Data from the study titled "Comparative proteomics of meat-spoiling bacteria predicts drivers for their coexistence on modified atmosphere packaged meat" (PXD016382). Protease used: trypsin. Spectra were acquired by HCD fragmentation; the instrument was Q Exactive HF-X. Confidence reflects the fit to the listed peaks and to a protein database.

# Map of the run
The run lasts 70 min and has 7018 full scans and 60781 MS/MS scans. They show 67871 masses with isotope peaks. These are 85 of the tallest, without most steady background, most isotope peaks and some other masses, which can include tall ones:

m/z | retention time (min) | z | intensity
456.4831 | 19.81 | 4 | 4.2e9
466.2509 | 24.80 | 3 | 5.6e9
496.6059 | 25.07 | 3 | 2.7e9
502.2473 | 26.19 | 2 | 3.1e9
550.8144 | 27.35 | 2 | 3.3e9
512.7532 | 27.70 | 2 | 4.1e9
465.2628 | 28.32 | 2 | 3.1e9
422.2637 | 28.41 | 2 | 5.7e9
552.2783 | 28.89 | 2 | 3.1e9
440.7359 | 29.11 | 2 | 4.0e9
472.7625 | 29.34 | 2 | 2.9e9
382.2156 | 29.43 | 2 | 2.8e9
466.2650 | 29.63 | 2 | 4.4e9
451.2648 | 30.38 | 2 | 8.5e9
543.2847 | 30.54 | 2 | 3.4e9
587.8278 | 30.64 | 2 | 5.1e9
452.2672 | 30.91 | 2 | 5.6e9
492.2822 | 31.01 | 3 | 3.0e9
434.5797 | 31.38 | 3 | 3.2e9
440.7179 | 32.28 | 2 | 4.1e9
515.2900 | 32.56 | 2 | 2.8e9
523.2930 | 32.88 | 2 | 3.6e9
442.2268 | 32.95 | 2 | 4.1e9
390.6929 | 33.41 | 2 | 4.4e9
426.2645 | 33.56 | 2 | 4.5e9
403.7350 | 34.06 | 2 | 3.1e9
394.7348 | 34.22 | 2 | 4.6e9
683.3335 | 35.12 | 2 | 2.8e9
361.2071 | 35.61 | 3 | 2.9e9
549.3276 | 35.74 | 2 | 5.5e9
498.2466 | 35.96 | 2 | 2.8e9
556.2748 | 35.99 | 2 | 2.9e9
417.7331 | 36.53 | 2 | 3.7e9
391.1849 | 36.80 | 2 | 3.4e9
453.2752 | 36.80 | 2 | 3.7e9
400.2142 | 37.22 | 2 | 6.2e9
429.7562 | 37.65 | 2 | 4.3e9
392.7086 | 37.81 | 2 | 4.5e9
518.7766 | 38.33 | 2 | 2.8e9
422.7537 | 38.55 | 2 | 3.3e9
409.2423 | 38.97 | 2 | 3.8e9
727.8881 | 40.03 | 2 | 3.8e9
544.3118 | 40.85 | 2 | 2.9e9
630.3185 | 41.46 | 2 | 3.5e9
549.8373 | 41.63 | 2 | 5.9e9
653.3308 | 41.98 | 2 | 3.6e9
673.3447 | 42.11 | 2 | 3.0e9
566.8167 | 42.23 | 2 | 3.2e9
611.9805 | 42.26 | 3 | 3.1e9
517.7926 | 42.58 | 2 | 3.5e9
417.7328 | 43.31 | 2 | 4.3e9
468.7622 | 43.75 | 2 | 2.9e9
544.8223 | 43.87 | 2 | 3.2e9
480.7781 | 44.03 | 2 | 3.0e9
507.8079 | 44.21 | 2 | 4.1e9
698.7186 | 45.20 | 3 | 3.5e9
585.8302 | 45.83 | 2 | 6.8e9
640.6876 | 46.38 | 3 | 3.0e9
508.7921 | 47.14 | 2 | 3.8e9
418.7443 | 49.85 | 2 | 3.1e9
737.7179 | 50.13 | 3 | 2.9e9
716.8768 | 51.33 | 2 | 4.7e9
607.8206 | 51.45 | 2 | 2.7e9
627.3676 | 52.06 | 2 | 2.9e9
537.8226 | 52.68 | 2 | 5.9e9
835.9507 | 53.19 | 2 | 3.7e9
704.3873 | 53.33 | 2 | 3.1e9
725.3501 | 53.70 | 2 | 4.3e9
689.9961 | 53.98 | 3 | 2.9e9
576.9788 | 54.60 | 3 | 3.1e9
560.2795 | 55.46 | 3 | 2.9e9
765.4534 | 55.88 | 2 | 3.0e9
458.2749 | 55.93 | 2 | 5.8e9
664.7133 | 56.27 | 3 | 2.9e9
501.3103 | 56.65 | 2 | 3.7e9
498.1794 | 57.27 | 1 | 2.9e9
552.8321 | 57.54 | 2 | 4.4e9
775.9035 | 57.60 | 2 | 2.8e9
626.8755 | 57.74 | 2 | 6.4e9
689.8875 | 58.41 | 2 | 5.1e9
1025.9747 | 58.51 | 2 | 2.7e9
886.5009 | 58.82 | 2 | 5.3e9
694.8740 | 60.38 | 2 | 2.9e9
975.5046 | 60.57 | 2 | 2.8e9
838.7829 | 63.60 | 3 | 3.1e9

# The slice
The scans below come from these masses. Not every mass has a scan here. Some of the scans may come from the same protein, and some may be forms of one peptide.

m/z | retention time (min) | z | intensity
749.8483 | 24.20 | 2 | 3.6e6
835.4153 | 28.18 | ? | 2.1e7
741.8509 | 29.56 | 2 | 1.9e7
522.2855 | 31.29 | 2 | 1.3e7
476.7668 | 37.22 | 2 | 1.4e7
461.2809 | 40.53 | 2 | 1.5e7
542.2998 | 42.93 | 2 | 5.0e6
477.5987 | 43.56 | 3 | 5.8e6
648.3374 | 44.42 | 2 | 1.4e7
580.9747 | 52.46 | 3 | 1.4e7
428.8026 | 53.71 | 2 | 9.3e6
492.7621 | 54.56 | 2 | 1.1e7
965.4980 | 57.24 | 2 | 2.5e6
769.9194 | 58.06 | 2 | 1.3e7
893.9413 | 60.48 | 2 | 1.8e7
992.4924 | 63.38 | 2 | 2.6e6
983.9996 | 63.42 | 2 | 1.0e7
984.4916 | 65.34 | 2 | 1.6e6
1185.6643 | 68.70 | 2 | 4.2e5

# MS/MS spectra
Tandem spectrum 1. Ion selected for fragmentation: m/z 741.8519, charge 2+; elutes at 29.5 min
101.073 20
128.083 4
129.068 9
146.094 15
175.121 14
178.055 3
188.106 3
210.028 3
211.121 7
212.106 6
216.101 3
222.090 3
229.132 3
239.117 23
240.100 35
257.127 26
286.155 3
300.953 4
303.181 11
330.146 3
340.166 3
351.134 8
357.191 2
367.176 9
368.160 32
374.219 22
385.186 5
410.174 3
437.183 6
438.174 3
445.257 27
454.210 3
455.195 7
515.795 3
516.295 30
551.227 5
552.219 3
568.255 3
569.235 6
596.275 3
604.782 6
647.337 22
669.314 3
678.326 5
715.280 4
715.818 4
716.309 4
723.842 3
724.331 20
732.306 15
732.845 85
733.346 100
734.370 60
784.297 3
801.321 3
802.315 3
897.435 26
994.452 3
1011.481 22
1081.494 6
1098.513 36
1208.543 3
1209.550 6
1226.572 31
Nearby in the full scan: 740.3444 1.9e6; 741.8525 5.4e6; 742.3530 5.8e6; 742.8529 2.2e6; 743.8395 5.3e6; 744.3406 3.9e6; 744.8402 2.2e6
Peaks accounted for:
175.121 → y1+
303.181 → y2+
374.219 → y3+
445.257 → y4+
516.295 → y5+
647.337 → y6+
734.370 → y7+
897.435 → y8+
1011.481 → y9+
1098.513 → y10+
1226.572 → y11+
257.127 → b2+
385.186 → b3+
286.155 → y2-NH3+
994.452 → y9-NH3+
1081.494 → y10-NH3+
1209.550 → y11-NH3+
604.782 → y11-H2O++
239.117 → b2-H2O+
240.100 → b2-NH3+
367.176 → b3-H2O+
368.160 → b3-NH3+
454.210 → b4-H2O+
455.195 → b4-NH3+
568.255 → b5-H2O+
569.235 → b5-NH3+
732.306 → b6-NH3+
101.073 → a1+
229.132 → a2+
357.191 → a3+
732.845 → prec-H2O++
188.106 → int QS-CO
216.101 → int QS
330.146 → int QSN
733.346 → prec-H2O++ M+1
Best hit: QQQSNYSMAAAQR (confidence 99%)

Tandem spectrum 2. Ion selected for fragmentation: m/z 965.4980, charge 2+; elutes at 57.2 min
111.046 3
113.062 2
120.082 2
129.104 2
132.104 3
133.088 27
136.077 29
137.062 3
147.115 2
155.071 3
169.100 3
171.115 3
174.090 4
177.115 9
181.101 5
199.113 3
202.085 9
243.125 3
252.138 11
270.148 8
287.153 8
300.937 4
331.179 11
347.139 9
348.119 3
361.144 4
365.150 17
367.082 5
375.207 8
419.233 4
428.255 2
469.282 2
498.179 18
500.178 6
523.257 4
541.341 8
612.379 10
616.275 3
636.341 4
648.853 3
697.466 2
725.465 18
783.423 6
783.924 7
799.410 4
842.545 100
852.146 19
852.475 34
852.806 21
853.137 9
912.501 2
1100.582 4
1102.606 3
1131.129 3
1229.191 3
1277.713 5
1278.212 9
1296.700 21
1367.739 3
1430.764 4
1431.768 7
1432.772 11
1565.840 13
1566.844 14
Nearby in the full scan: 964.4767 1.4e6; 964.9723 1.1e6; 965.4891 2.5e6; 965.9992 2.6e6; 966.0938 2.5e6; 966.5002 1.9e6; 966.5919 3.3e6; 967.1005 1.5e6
Peaks accounted for:
147.115 → y1+
523.257 → y4+
636.341 → y5+
799.410 → y6+
912.501 → y7+
1100.582 → y9+
1296.700 → y11+
648.853 → y11++
1367.739 → y12+
1565.840 → y14+
783.423 → y14++
202.085 → b2+
365.150 → b3+
129.104 → y1-H2O+
347.139 → b3-H2O+
348.119 → b3-NH3+
616.275 → b6-H2O+
174.090 → a2+
252.138 → int PTA-H2O
270.148 → int PTA
375.207 → int LFN
120.082 → imm F
136.077 → imm Y
783.924 → y14++ M+1
1566.844 → y14+ M+1
Best hit: NSYPTAPVSTLYLFNDK (confidence 99%)

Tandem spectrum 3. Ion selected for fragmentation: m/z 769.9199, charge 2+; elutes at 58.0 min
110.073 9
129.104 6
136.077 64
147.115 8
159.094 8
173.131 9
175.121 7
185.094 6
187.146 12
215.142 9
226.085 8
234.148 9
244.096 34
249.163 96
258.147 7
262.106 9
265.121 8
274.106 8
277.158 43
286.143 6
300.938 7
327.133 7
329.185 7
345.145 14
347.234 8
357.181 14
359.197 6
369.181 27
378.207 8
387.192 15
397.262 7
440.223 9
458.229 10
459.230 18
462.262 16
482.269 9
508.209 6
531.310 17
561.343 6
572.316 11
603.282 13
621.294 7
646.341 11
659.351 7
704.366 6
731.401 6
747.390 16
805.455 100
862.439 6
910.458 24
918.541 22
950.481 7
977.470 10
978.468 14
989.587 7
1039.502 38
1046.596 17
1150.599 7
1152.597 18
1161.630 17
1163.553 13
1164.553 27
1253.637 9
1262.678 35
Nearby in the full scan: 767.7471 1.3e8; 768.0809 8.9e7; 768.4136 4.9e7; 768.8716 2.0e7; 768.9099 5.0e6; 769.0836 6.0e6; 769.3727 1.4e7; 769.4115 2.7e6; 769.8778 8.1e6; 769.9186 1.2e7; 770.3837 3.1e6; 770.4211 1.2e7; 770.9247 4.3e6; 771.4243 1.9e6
Peaks accounted for:
147.115 → y1+
234.148 → y2+
347.234 → y3+
462.262 → y4+
805.455 → y7+
918.541 → y8+
989.587 → y9+
1046.596 → y10+
1161.630 → y11+
1262.678 → y12+
277.158 → b2+
378.207 → b3+
621.294 → b6+
129.104 → y1-H2O+
572.316 → y11-H2O++
704.366 → y13-H2O++
603.282 → b6-H2O+
249.163 → a2+
244.096 → int DGA
265.121 → int YT
274.106 → int TDG
345.145 → int TDGA
357.181 → int DGAL
459.230 → int PFVD
659.351 → int PFVDLS
136.077 → imm Y
Best hit: IYTDGALPFVDLSK (confidence 99%)

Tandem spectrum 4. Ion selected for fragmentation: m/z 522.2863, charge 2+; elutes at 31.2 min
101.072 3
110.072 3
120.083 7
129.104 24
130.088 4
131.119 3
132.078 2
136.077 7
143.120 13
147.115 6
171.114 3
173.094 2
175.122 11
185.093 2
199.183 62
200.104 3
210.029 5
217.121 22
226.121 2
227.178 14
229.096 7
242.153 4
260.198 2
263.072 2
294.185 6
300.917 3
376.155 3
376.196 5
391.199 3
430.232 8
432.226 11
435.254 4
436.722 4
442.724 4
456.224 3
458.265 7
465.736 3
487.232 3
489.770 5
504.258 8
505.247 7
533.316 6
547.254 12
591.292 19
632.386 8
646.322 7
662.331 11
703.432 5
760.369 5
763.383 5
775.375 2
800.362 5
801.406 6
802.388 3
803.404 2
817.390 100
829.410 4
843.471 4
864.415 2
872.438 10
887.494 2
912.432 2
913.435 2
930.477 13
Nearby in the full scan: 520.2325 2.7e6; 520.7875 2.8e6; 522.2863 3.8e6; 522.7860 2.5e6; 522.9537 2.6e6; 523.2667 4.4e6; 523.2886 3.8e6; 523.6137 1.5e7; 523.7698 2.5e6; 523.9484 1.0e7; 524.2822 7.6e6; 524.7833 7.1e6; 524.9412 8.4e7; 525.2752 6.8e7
Peaks accounted for:
175.122 → y1+
432.226 → y3+
547.254 → y4+
646.322 → y5+
760.369 → y6+
817.390 → y7+
930.477 → y8+
227.178 → b2+
800.362 → y7-NH3+
199.183 → a2+
143.120 → int IG-CO
171.114 → int IG
101.072 → imm Q
Best hit: IIGNVDQER (confidence 99%)

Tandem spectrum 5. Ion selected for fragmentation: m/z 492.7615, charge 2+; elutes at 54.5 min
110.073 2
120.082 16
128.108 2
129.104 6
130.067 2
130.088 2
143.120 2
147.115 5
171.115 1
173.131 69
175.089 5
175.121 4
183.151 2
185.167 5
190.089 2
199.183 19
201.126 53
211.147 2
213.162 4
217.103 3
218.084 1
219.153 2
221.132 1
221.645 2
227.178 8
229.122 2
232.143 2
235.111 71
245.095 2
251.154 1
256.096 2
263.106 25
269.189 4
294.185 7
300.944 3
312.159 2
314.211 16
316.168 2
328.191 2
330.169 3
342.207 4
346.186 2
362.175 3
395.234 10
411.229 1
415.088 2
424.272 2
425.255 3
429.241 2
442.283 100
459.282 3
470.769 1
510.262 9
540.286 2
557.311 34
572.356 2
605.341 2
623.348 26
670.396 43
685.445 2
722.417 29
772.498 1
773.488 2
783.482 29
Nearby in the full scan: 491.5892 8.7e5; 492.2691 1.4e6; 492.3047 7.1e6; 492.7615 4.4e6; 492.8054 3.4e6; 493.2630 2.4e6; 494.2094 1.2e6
Peaks accounted for:
147.115 → y1+
294.185 → y2+
395.234 → y3+
510.262 → y4+
623.348 → y5+
722.417 → y6+
263.106 → b2+
362.175 → b3+
129.104 → y1-H2O+
130.088 → y1-NH3+
605.341 → y5-H2O+
245.095 → b2-H2O+
235.111 → a2+
312.159 → int LDT-H2O
328.191 → int VLD
330.169 → int LDT
429.241 → int VLDT
120.082 → imm F
Best hit: DFVLDTFK (confidence 99%)
Probably co-isolated: SLIIDPLGR (2+, m/z 492.31): y1+ 175.121, b2+ 201.126, y2+ 232.143, b3+ 314.211, y4+ 442.283, y5+ 557.311, y6+ 670.396, y7+ 783.482

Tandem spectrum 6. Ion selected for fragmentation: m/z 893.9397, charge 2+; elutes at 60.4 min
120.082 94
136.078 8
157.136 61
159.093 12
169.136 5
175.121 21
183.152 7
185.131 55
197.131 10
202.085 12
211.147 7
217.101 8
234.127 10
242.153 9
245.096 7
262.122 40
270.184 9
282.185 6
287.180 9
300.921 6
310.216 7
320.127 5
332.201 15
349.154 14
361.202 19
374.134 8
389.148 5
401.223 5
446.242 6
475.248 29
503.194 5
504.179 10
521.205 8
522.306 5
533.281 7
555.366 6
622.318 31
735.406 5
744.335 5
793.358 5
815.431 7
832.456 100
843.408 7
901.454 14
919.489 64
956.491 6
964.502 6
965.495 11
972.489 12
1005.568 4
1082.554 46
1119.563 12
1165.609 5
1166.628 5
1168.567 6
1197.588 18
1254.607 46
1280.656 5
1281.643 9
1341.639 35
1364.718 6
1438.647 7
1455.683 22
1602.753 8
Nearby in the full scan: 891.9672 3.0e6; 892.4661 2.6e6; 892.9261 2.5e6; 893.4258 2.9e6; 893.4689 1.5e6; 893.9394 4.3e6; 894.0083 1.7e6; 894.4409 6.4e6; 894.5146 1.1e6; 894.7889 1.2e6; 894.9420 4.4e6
Peaks accounted for:
175.121 → y1+
361.202 → y2+
475.248 → y3+
622.318 → y4+
735.406 → y5+
832.456 → y6+
919.489 → y7+
1082.554 → y8+
1197.588 → y9+
1254.607 → y10+
1341.639 → y11+
1455.683 → y12+
1602.753 → y13+
185.131 → b2+
332.201 → b3+
446.242 → b4+
533.281 → b5+
815.431 → y6-NH3+
1438.647 → y12-NH3+
157.136 → a2+
183.152 → int PI-CO
202.085 → int NS
211.147 → int PI
234.127 → int FN-CO
262.122 → int FN
349.154 → int FNS
374.134 → int NSGD
120.082 → imm F
136.078 → imm Y
159.093 → imm W
Best hit: AIFNSGDYSPIFNWR (confidence 99%)

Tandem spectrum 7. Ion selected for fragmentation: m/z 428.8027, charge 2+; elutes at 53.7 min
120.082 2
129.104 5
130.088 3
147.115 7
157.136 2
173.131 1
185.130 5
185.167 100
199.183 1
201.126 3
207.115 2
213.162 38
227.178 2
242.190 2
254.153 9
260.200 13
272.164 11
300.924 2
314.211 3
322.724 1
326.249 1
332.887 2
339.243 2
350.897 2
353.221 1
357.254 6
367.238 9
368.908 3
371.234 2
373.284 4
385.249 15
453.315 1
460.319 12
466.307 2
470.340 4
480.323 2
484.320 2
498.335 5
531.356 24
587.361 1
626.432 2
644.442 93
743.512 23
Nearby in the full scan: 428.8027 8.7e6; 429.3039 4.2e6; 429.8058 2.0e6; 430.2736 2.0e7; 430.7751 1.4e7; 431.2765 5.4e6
Peaks accounted for:
147.115 → y1+
260.200 → y2+
373.284 → y3+
460.319 → y4+
531.356 → y5+
644.442 → y6+
322.724 → y6++
743.512 → y7+
213.162 → b2+
326.249 → b3+
484.320 → b5+
129.104 → y1-H2O+
130.088 → y1-NH3+
242.190 → y2-H2O+
626.432 → y6-H2O+
314.211 → y6-NH3++
466.307 → b5-H2O+
185.167 → a2+
157.136 → int IA-CO
173.131 → int SL-CO
185.130 → int IA
199.183 → int LL-CO
201.126 → int SL
227.178 → int LL
254.153 → int IAS-H2O
272.164 → int IAS
371.234 → int VIAS
385.249 → int IASL
Best hit: IVIASLLK (confidence 99%)

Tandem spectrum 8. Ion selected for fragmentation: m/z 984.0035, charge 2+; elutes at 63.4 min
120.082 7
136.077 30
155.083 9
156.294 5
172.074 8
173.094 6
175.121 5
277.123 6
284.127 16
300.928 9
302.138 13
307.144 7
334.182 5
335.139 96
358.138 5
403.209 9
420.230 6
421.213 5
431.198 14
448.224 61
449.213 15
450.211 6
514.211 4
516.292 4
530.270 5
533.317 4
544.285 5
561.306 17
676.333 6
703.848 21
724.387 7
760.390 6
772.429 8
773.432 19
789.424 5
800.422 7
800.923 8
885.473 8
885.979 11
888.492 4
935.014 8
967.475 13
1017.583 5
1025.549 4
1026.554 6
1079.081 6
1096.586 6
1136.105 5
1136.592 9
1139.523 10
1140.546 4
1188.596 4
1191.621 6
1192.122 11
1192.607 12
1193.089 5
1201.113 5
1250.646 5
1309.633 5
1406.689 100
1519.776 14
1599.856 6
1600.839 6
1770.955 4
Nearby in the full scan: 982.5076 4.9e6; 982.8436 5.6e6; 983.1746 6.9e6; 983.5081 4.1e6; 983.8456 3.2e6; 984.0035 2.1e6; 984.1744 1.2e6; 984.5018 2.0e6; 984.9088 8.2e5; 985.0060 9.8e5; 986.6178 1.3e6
Peaks accounted for:
724.387 → y6+
967.475 → y9+
1139.523 → y11+
1309.633 → y13+
1406.689 → y14+
703.848 → y14++
1519.776 → y15+
760.390 → y15++
172.074 → b2+
335.139 → b3+
448.224 → b4+
561.306 → b5+
431.198 → b4-NH3+
544.285 → b5-NH3+
307.144 → a3+
420.230 → a4+
533.317 → a5+
155.083 → int PG
334.182 → int GYI
120.082 → imm F
136.077 → imm Y
Best hit: NGYIIPGLGDAGDRLFGTM (confidence 99%)

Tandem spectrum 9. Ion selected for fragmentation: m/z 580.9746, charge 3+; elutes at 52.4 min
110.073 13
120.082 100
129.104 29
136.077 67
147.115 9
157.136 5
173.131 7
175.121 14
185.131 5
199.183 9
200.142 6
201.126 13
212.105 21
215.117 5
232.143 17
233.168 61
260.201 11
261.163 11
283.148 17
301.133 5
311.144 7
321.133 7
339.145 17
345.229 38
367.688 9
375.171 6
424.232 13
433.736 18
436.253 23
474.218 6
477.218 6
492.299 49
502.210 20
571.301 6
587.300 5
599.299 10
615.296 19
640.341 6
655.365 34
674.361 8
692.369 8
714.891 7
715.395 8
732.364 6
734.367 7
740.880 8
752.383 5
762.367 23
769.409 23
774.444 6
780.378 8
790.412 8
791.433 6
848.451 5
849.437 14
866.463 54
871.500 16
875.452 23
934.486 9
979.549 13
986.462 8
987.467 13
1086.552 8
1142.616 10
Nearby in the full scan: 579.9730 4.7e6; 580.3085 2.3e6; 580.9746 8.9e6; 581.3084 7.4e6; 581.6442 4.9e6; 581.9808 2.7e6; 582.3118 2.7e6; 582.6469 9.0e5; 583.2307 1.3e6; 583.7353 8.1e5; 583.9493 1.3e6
Peaks accounted for:
175.121 → y1+
232.143 → y2+
345.229 → y3+
492.299 → y4+
655.365 → y5+
769.409 → y6+
866.463 → y7+
433.736 → y7++
979.549 → y8+
1142.616 → y9+
640.341 → y10++
740.880 → y12++
261.163 → b2+
599.299 → b5+
762.367 → b6+
875.452 → b7+
1086.552 → b9+
215.117 → y2-NH3+
752.383 → y6-NH3+
849.437 → y7-NH3+
732.364 → y12-NH3++
233.168 → a2+
734.367 → a6+
173.131 → int IS-CO
201.126 → int IS
212.105 → int PN
283.148 → int YF-CO
301.133 → int HY
311.144 → int YF
321.133 → int SNH-H2O
339.145 → int SNH
375.171 → int PNY
502.210 → int SNHY
110.073 → imm H
120.082 → imm F
136.077 → imm Y
Best hit: FISNHYLPNYFIGR (confidence 99%)

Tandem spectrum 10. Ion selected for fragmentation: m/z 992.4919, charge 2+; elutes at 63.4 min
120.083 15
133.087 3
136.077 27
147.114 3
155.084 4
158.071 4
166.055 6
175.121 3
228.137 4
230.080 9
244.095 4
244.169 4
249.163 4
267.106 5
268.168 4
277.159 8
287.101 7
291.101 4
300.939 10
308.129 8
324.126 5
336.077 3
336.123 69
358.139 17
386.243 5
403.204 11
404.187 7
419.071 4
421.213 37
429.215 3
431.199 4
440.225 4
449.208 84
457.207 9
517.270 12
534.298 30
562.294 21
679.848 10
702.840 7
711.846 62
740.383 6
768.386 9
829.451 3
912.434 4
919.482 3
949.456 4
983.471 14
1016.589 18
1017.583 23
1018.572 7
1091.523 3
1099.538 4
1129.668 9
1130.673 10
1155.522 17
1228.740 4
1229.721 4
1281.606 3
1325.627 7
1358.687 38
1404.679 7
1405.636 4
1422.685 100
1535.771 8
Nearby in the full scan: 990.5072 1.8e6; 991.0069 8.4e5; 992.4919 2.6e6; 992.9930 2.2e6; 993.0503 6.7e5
Peaks accounted for:
166.055 → y1+
267.106 → y2+
324.126 → y3+
740.383 → y6+
912.434 → y8+
983.471 → y9+
1155.522 → y11+
1325.627 → y13+
1422.685 → y14+
711.846 → y14++
1535.771 → y15+
768.386 → y15++
336.123 → b3+
449.208 → b4+
562.294 → b5+
829.451 → b8+
1091.523 → y11-CH4SO+
1358.687 → y14-CH4SO+
1404.679 → y14-H2O+
679.848 → y14-CH4SO++
702.840 → y14-H2O++
431.199 → b4-H2O+
308.129 → a3+
421.213 → a4+
534.298 → a5+
155.084 → int PG
228.137 → int GLG
244.095 → int GDA
249.163 → int YI-CO
268.168 → int IPG
277.159 → int YI
120.083 → imm F
136.077 → imm Y
Best hit: N[+0.9840]GYIIPGLGDAGDRLFGTM[+15.9949] (confidence 98%)

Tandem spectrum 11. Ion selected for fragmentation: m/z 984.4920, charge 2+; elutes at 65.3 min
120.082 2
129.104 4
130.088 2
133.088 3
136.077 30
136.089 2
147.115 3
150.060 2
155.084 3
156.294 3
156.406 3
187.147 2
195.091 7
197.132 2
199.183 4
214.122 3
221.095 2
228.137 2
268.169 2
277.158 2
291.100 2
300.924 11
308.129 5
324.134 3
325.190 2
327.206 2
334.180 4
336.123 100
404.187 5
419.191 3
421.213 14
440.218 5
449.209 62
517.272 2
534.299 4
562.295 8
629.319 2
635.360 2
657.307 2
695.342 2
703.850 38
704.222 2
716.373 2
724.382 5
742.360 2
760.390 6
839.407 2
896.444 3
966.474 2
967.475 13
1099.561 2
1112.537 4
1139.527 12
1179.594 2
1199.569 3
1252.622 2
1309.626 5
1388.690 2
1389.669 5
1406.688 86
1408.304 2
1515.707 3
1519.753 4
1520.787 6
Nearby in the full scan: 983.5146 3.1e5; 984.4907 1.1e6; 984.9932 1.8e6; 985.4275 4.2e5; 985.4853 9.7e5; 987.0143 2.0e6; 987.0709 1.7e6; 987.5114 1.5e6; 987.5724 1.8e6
Compared with scan 8, this peptide measures about 0.98 Da heavier. Recurring here: that scan's y6+, y9+, y11+, y13+, y14+, y14++, y15+ and y15++. Moved by the same mass: scan 8's b3+ to 336.123, b4+ to 449.209, b5+ to 562.295.
Peaks accounted for:
150.060 → y1+
308.129 → y3+
724.382 → y6+
839.407 → y7+
896.444 → y8+
967.475 → y9+
1139.527 → y11+
1252.622 → y12+
1309.626 → y13+
1406.688 → y14+
703.850 → y14++
1519.753 → y15+
760.390 → y15++
336.123 → b3+
449.209 → b4+
562.295 → b5+
716.373 → b7+
1388.690 → y14-H2O+
1389.669 → y14-NH3+
695.342 → y14-NH3++
1112.537 → b12-NH3+
421.213 → a4+
534.299 → a5+
155.084 → int PG
221.095 → int GY
228.137 → int GLG
268.169 → int IPG
277.158 → int YI
325.190 → int PGLG
334.180 → int GYI
440.218 → int PGLGD
120.082 → imm F
136.077 → imm Y
Best hit: N[+0.9840]GYIIPGLGDAGDRLFGTM (confidence 95%)

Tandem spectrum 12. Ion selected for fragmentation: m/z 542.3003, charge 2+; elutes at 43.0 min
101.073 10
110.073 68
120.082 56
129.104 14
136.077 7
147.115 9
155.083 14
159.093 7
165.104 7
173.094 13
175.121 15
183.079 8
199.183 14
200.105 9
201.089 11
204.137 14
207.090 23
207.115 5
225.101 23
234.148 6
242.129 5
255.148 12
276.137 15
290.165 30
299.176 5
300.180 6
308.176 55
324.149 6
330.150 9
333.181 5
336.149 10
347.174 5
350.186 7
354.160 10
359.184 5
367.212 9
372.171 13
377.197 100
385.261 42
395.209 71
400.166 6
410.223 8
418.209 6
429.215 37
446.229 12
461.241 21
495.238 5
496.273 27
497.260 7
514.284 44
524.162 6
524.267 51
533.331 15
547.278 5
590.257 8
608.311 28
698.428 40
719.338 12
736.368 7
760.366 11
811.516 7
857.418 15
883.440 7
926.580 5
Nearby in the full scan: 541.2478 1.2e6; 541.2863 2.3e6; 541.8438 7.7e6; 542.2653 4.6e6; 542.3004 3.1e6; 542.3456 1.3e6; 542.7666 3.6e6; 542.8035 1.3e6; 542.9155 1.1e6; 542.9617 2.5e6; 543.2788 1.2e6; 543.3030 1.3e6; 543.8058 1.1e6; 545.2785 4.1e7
Peaks accounted for:
175.121 → y1+
347.174 → y3+
418.209 → y4+
590.257 → y6+
760.366 → y8+
857.418 → y9+
429.215 → y9++
330.150 → y3-NH3+
372.171 → y8-NH3++
199.183 → a2+
Best hit: IIPGLGDAGDR (confidence 85%)

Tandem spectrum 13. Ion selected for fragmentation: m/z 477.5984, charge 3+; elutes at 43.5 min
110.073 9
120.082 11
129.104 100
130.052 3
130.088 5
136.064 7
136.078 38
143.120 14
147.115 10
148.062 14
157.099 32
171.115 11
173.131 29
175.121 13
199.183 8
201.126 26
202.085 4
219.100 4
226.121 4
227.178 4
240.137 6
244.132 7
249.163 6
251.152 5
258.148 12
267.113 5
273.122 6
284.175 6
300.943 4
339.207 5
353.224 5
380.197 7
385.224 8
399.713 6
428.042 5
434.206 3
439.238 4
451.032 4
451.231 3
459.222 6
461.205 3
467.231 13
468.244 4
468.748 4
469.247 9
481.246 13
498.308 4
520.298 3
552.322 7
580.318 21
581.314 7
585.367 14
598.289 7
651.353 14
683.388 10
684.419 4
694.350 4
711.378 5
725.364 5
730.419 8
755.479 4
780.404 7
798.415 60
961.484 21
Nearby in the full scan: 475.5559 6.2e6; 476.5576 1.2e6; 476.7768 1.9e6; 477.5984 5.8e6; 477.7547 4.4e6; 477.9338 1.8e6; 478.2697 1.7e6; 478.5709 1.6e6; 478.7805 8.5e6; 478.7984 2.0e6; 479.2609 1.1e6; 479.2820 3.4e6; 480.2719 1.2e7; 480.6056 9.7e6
Peaks accounted for:
147.115 → y1+
284.175 → y2+
385.224 → y3+
498.308 → y4+
683.388 → y6+
798.415 → y7+
399.713 → y7++
961.484 → y8+
481.246 → y8++
157.099 → b2+
130.088 → y1-NH3+
780.404 → y7-H2O+
339.207 → b4-H2O+
129.104 → a2+
143.120 → int GL-CO
171.115 → int GL
173.131 → int LS-CO
201.126 → int LS
240.137 → int GLS-H2O
258.148 → int GLS
110.073 → imm H
136.078 → imm Y
Best hit: VGLSLYN[+0.9840]GQITHK (confidence 99%)

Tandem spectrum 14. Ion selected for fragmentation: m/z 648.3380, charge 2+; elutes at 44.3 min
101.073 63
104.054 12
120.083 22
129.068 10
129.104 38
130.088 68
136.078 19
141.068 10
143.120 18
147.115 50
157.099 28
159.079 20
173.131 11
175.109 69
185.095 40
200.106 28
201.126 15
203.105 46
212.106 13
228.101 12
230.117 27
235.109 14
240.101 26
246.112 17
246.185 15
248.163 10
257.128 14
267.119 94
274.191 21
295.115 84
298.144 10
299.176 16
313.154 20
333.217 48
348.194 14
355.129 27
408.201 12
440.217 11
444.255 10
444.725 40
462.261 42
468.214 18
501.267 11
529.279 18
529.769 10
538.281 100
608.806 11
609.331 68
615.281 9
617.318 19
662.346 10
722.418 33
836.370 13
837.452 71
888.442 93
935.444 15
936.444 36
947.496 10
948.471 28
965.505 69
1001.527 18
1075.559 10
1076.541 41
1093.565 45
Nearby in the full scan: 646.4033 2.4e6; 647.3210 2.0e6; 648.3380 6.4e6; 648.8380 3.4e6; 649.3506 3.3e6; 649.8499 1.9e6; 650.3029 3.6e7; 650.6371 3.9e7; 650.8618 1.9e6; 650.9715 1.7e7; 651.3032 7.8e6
Peaks accounted for:
147.115 → y1+
246.185 → y2+
333.217 → y3+
462.261 → y4+
609.331 → y5+
722.418 → y6+
837.452 → y7+
965.505 → y8+
1093.565 → y9+
203.105 → b2+
129.104 → y1-H2O+
130.088 → y1-NH3+
444.255 → y4-H2O+
947.496 → y8-H2O+
948.471 → y8-NH3+
1075.559 → y9-H2O+
1076.541 → y9-NH3+
538.281 → y9-H2O++
185.095 → b2-H2O+
313.154 → b3-H2O+
175.109 → a2+
212.106 → int TQ-H2O
230.117 → int TQ
257.128 → int QQ
101.073 → imm Q
120.083 → imm F
Best hit: TTQQDLFESVK (confidence 99%)

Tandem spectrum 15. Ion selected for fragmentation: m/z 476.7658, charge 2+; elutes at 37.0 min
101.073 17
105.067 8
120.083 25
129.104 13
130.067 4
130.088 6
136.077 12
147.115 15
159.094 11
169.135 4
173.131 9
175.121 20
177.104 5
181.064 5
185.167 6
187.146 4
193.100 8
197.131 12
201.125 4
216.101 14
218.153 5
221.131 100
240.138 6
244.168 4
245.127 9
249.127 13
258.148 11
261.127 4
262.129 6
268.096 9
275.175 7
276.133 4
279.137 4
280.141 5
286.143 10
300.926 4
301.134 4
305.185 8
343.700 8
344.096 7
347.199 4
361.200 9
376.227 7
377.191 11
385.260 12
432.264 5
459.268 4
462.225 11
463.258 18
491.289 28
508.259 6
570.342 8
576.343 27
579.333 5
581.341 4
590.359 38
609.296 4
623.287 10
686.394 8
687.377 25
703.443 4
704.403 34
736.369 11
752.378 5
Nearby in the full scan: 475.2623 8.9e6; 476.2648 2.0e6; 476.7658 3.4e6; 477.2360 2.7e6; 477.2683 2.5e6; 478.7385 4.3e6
Peaks accounted for:
147.115 → y1+
218.153 → y2+
275.175 → y3+
376.227 → y4+
463.258 → y5+
576.343 → y6+
704.403 → y7+
249.127 → b2+
377.191 → b3+
129.104 → y1-H2O+
130.088 → y1-NH3+
201.125 → y2-NH3+
258.148 → y3-NH3+
686.394 → y7-H2O+
687.377 → y7-NH3+
343.700 → y7-H2O++
221.131 → a2+
101.073 → imm Q
120.083 → imm F
Best hit: TFQLSTGAK (confidence 99%)

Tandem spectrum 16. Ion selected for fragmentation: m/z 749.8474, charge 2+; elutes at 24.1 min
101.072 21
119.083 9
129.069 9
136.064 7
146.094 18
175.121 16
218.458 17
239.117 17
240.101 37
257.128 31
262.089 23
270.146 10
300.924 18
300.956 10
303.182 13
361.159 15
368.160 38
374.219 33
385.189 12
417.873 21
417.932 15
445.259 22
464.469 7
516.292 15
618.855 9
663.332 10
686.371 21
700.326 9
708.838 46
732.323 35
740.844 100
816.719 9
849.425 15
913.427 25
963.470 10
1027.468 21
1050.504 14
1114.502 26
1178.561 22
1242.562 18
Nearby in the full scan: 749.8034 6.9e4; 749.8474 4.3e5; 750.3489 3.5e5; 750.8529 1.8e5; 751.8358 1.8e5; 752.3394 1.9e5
Against scan 1, this peptide measures about 15.99 Da heavier. The peaks in common include scan 1's b2+, b3+, y1+, y2+, y3+, y4+ and y5+. Shifted by that mass: scan 1's y6+ to 663.332, y8+ to 913.427, y9+ to 1027.468, y10+ to 1114.502, y11+ to 1242.562.
Peaks accounted for:
175.121 → y1+
303.182 → y2+
374.219 → y3+
445.259 → y4+
516.292 → y5+
663.332 → y6+
913.427 → y8+
1027.468 → y9+
1114.502 → y10+
1242.562 → y11+
257.128 → b2+
385.189 → b3+
849.425 → y8-CH4SO+
963.470 → y9-CH4SO+
1050.504 → y10-CH4SO+
1178.561 → y11-CH4SO+
239.117 → b2-H2O+
240.101 → b2-NH3+
368.160 → b3-NH3+
101.072 → a1+
740.844 → prec-H2O++
361.159 → int M[+15.9949]AAA
Best hit: QQQSNYSM[+15.9949]AAAQR (confidence 99%)

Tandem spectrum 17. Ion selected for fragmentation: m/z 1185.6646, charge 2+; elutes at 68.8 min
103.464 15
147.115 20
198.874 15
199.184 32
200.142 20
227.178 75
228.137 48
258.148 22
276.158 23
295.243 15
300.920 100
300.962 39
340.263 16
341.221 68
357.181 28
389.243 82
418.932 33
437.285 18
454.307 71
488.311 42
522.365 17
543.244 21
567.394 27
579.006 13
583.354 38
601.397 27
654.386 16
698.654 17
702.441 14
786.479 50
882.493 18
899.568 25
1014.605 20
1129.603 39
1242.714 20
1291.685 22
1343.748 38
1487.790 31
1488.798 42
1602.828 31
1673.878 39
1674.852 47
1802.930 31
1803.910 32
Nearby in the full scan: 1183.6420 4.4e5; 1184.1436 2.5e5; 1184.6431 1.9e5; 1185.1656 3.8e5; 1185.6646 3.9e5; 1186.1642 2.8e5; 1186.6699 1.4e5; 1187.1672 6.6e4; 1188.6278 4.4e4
Peaks accounted for:
147.115 → y1+
276.158 → y2+
389.243 → y3+
488.311 → y4+
601.397 → y5+
786.479 → y7+
899.568 → y8+
1014.605 → y9+
1129.603 → y10+
1242.714 → y11+
1343.748 → y12+
1487.790 → y14+
1602.828 → y15+
1673.878 → y16+
1802.930 → y17+
227.178 → b2+
340.263 → b3+
454.307 → b4+
567.394 → b5+
882.493 → b8+
258.148 → y2-H2O+
437.285 → b4-NH3+
199.184 → a2+
200.142 → int IN-CO
228.137 → int IN
341.221 → int LIN
357.181 → int NLE
1488.798 → y14+ M+1
Best hit: LLINLEADGSTLDDLGQLVLEK via the M+1 peak (confidence 99%)

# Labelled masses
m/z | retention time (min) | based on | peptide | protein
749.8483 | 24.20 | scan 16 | QQQSNYSM[+15.9949]AAAQR | Metal-dependent carboxypeptidase (A0AB35G0K7)
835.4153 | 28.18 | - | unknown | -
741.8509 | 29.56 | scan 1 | QQQSNYSMAAAQR | Metal-dependent carboxypeptidase (A0AB35G0K7)
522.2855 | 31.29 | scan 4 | IIGNVDQER | LssY C-terminal domain-containing protein (A0AB35FZW0)
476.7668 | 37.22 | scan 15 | TFQLSTGAK | Metal-dependent carboxypeptidase (A0AB35G0K7)
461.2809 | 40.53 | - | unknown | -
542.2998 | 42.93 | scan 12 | IIPGLGDAGDR | upp
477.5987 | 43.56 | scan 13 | VGLSLYN[+0.9840]GQITHK | LssY C-terminal domain-containing protein (A0AB35FZW0)
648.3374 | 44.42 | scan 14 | TTQQDLFESVK | Metal-dependent carboxypeptidase (A0AB35G0K7)
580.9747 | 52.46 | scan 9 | FISNHYLPNYFIGR | LssY C-terminal domain-containing protein (A0AB35FZW0)
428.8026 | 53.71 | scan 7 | IVIASLLK | LssY C-terminal domain-containing protein (A0AB35FZW0)
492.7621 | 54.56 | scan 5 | DFVLDTFK | LssY C-terminal domain-containing protein (A0AB35FZW0)
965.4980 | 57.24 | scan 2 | NSYPTAPVSTLYLFNDK | LssY C-terminal domain-containing protein (A0AB35FZW0)
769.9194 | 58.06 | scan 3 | IYTDGALPFVDLSK | LssY C-terminal domain-containing protein (A0AB35FZW0)
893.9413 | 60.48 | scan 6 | AIFNSGDYSPIFNWR | Metal-dependent carboxypeptidase (A0AB35G0K7)
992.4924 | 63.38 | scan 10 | N[+0.9840]GYIIPGLGDAGDRLFGTM[+15.9949] | upp
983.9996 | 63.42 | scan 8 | NGYIIPGLGDAGDRLFGTM | upp
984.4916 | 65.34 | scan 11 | N[+0.9840]GYIIPGLGDAGDRLFGTM | upp
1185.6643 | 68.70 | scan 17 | LLINLEADGSTLDDLGQLVLEK via the M+1 peak | Metal-dependent carboxypeptidase (A0AB35G0K7)

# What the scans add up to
- Scans 1, 6, 14, 15, 16 and 17: 5 peptides of Metal-dependent carboxypeptidase (KII88_07630, A0AB35G0K7). These scans cover residues 2-12, 51-59, 63-84, 205-217 and 440-454 of its 498 residues.
- Scans 2, 3, 4, 5, 7, 9 and 13: 7 peptides of LssY C-terminal domain-containing protein (KII88_06030, A0AB35FZW0). These scans cover residues 62-75, 121-145, 193-222 and 250-263 of its 265 residues.
- Scans 8, 10, 11 and 12: 2 peptides of Uracil phosphoribosyltransferase (upp, A0AB35FYW6). These scans cover residues 191-209 of its 209 residues.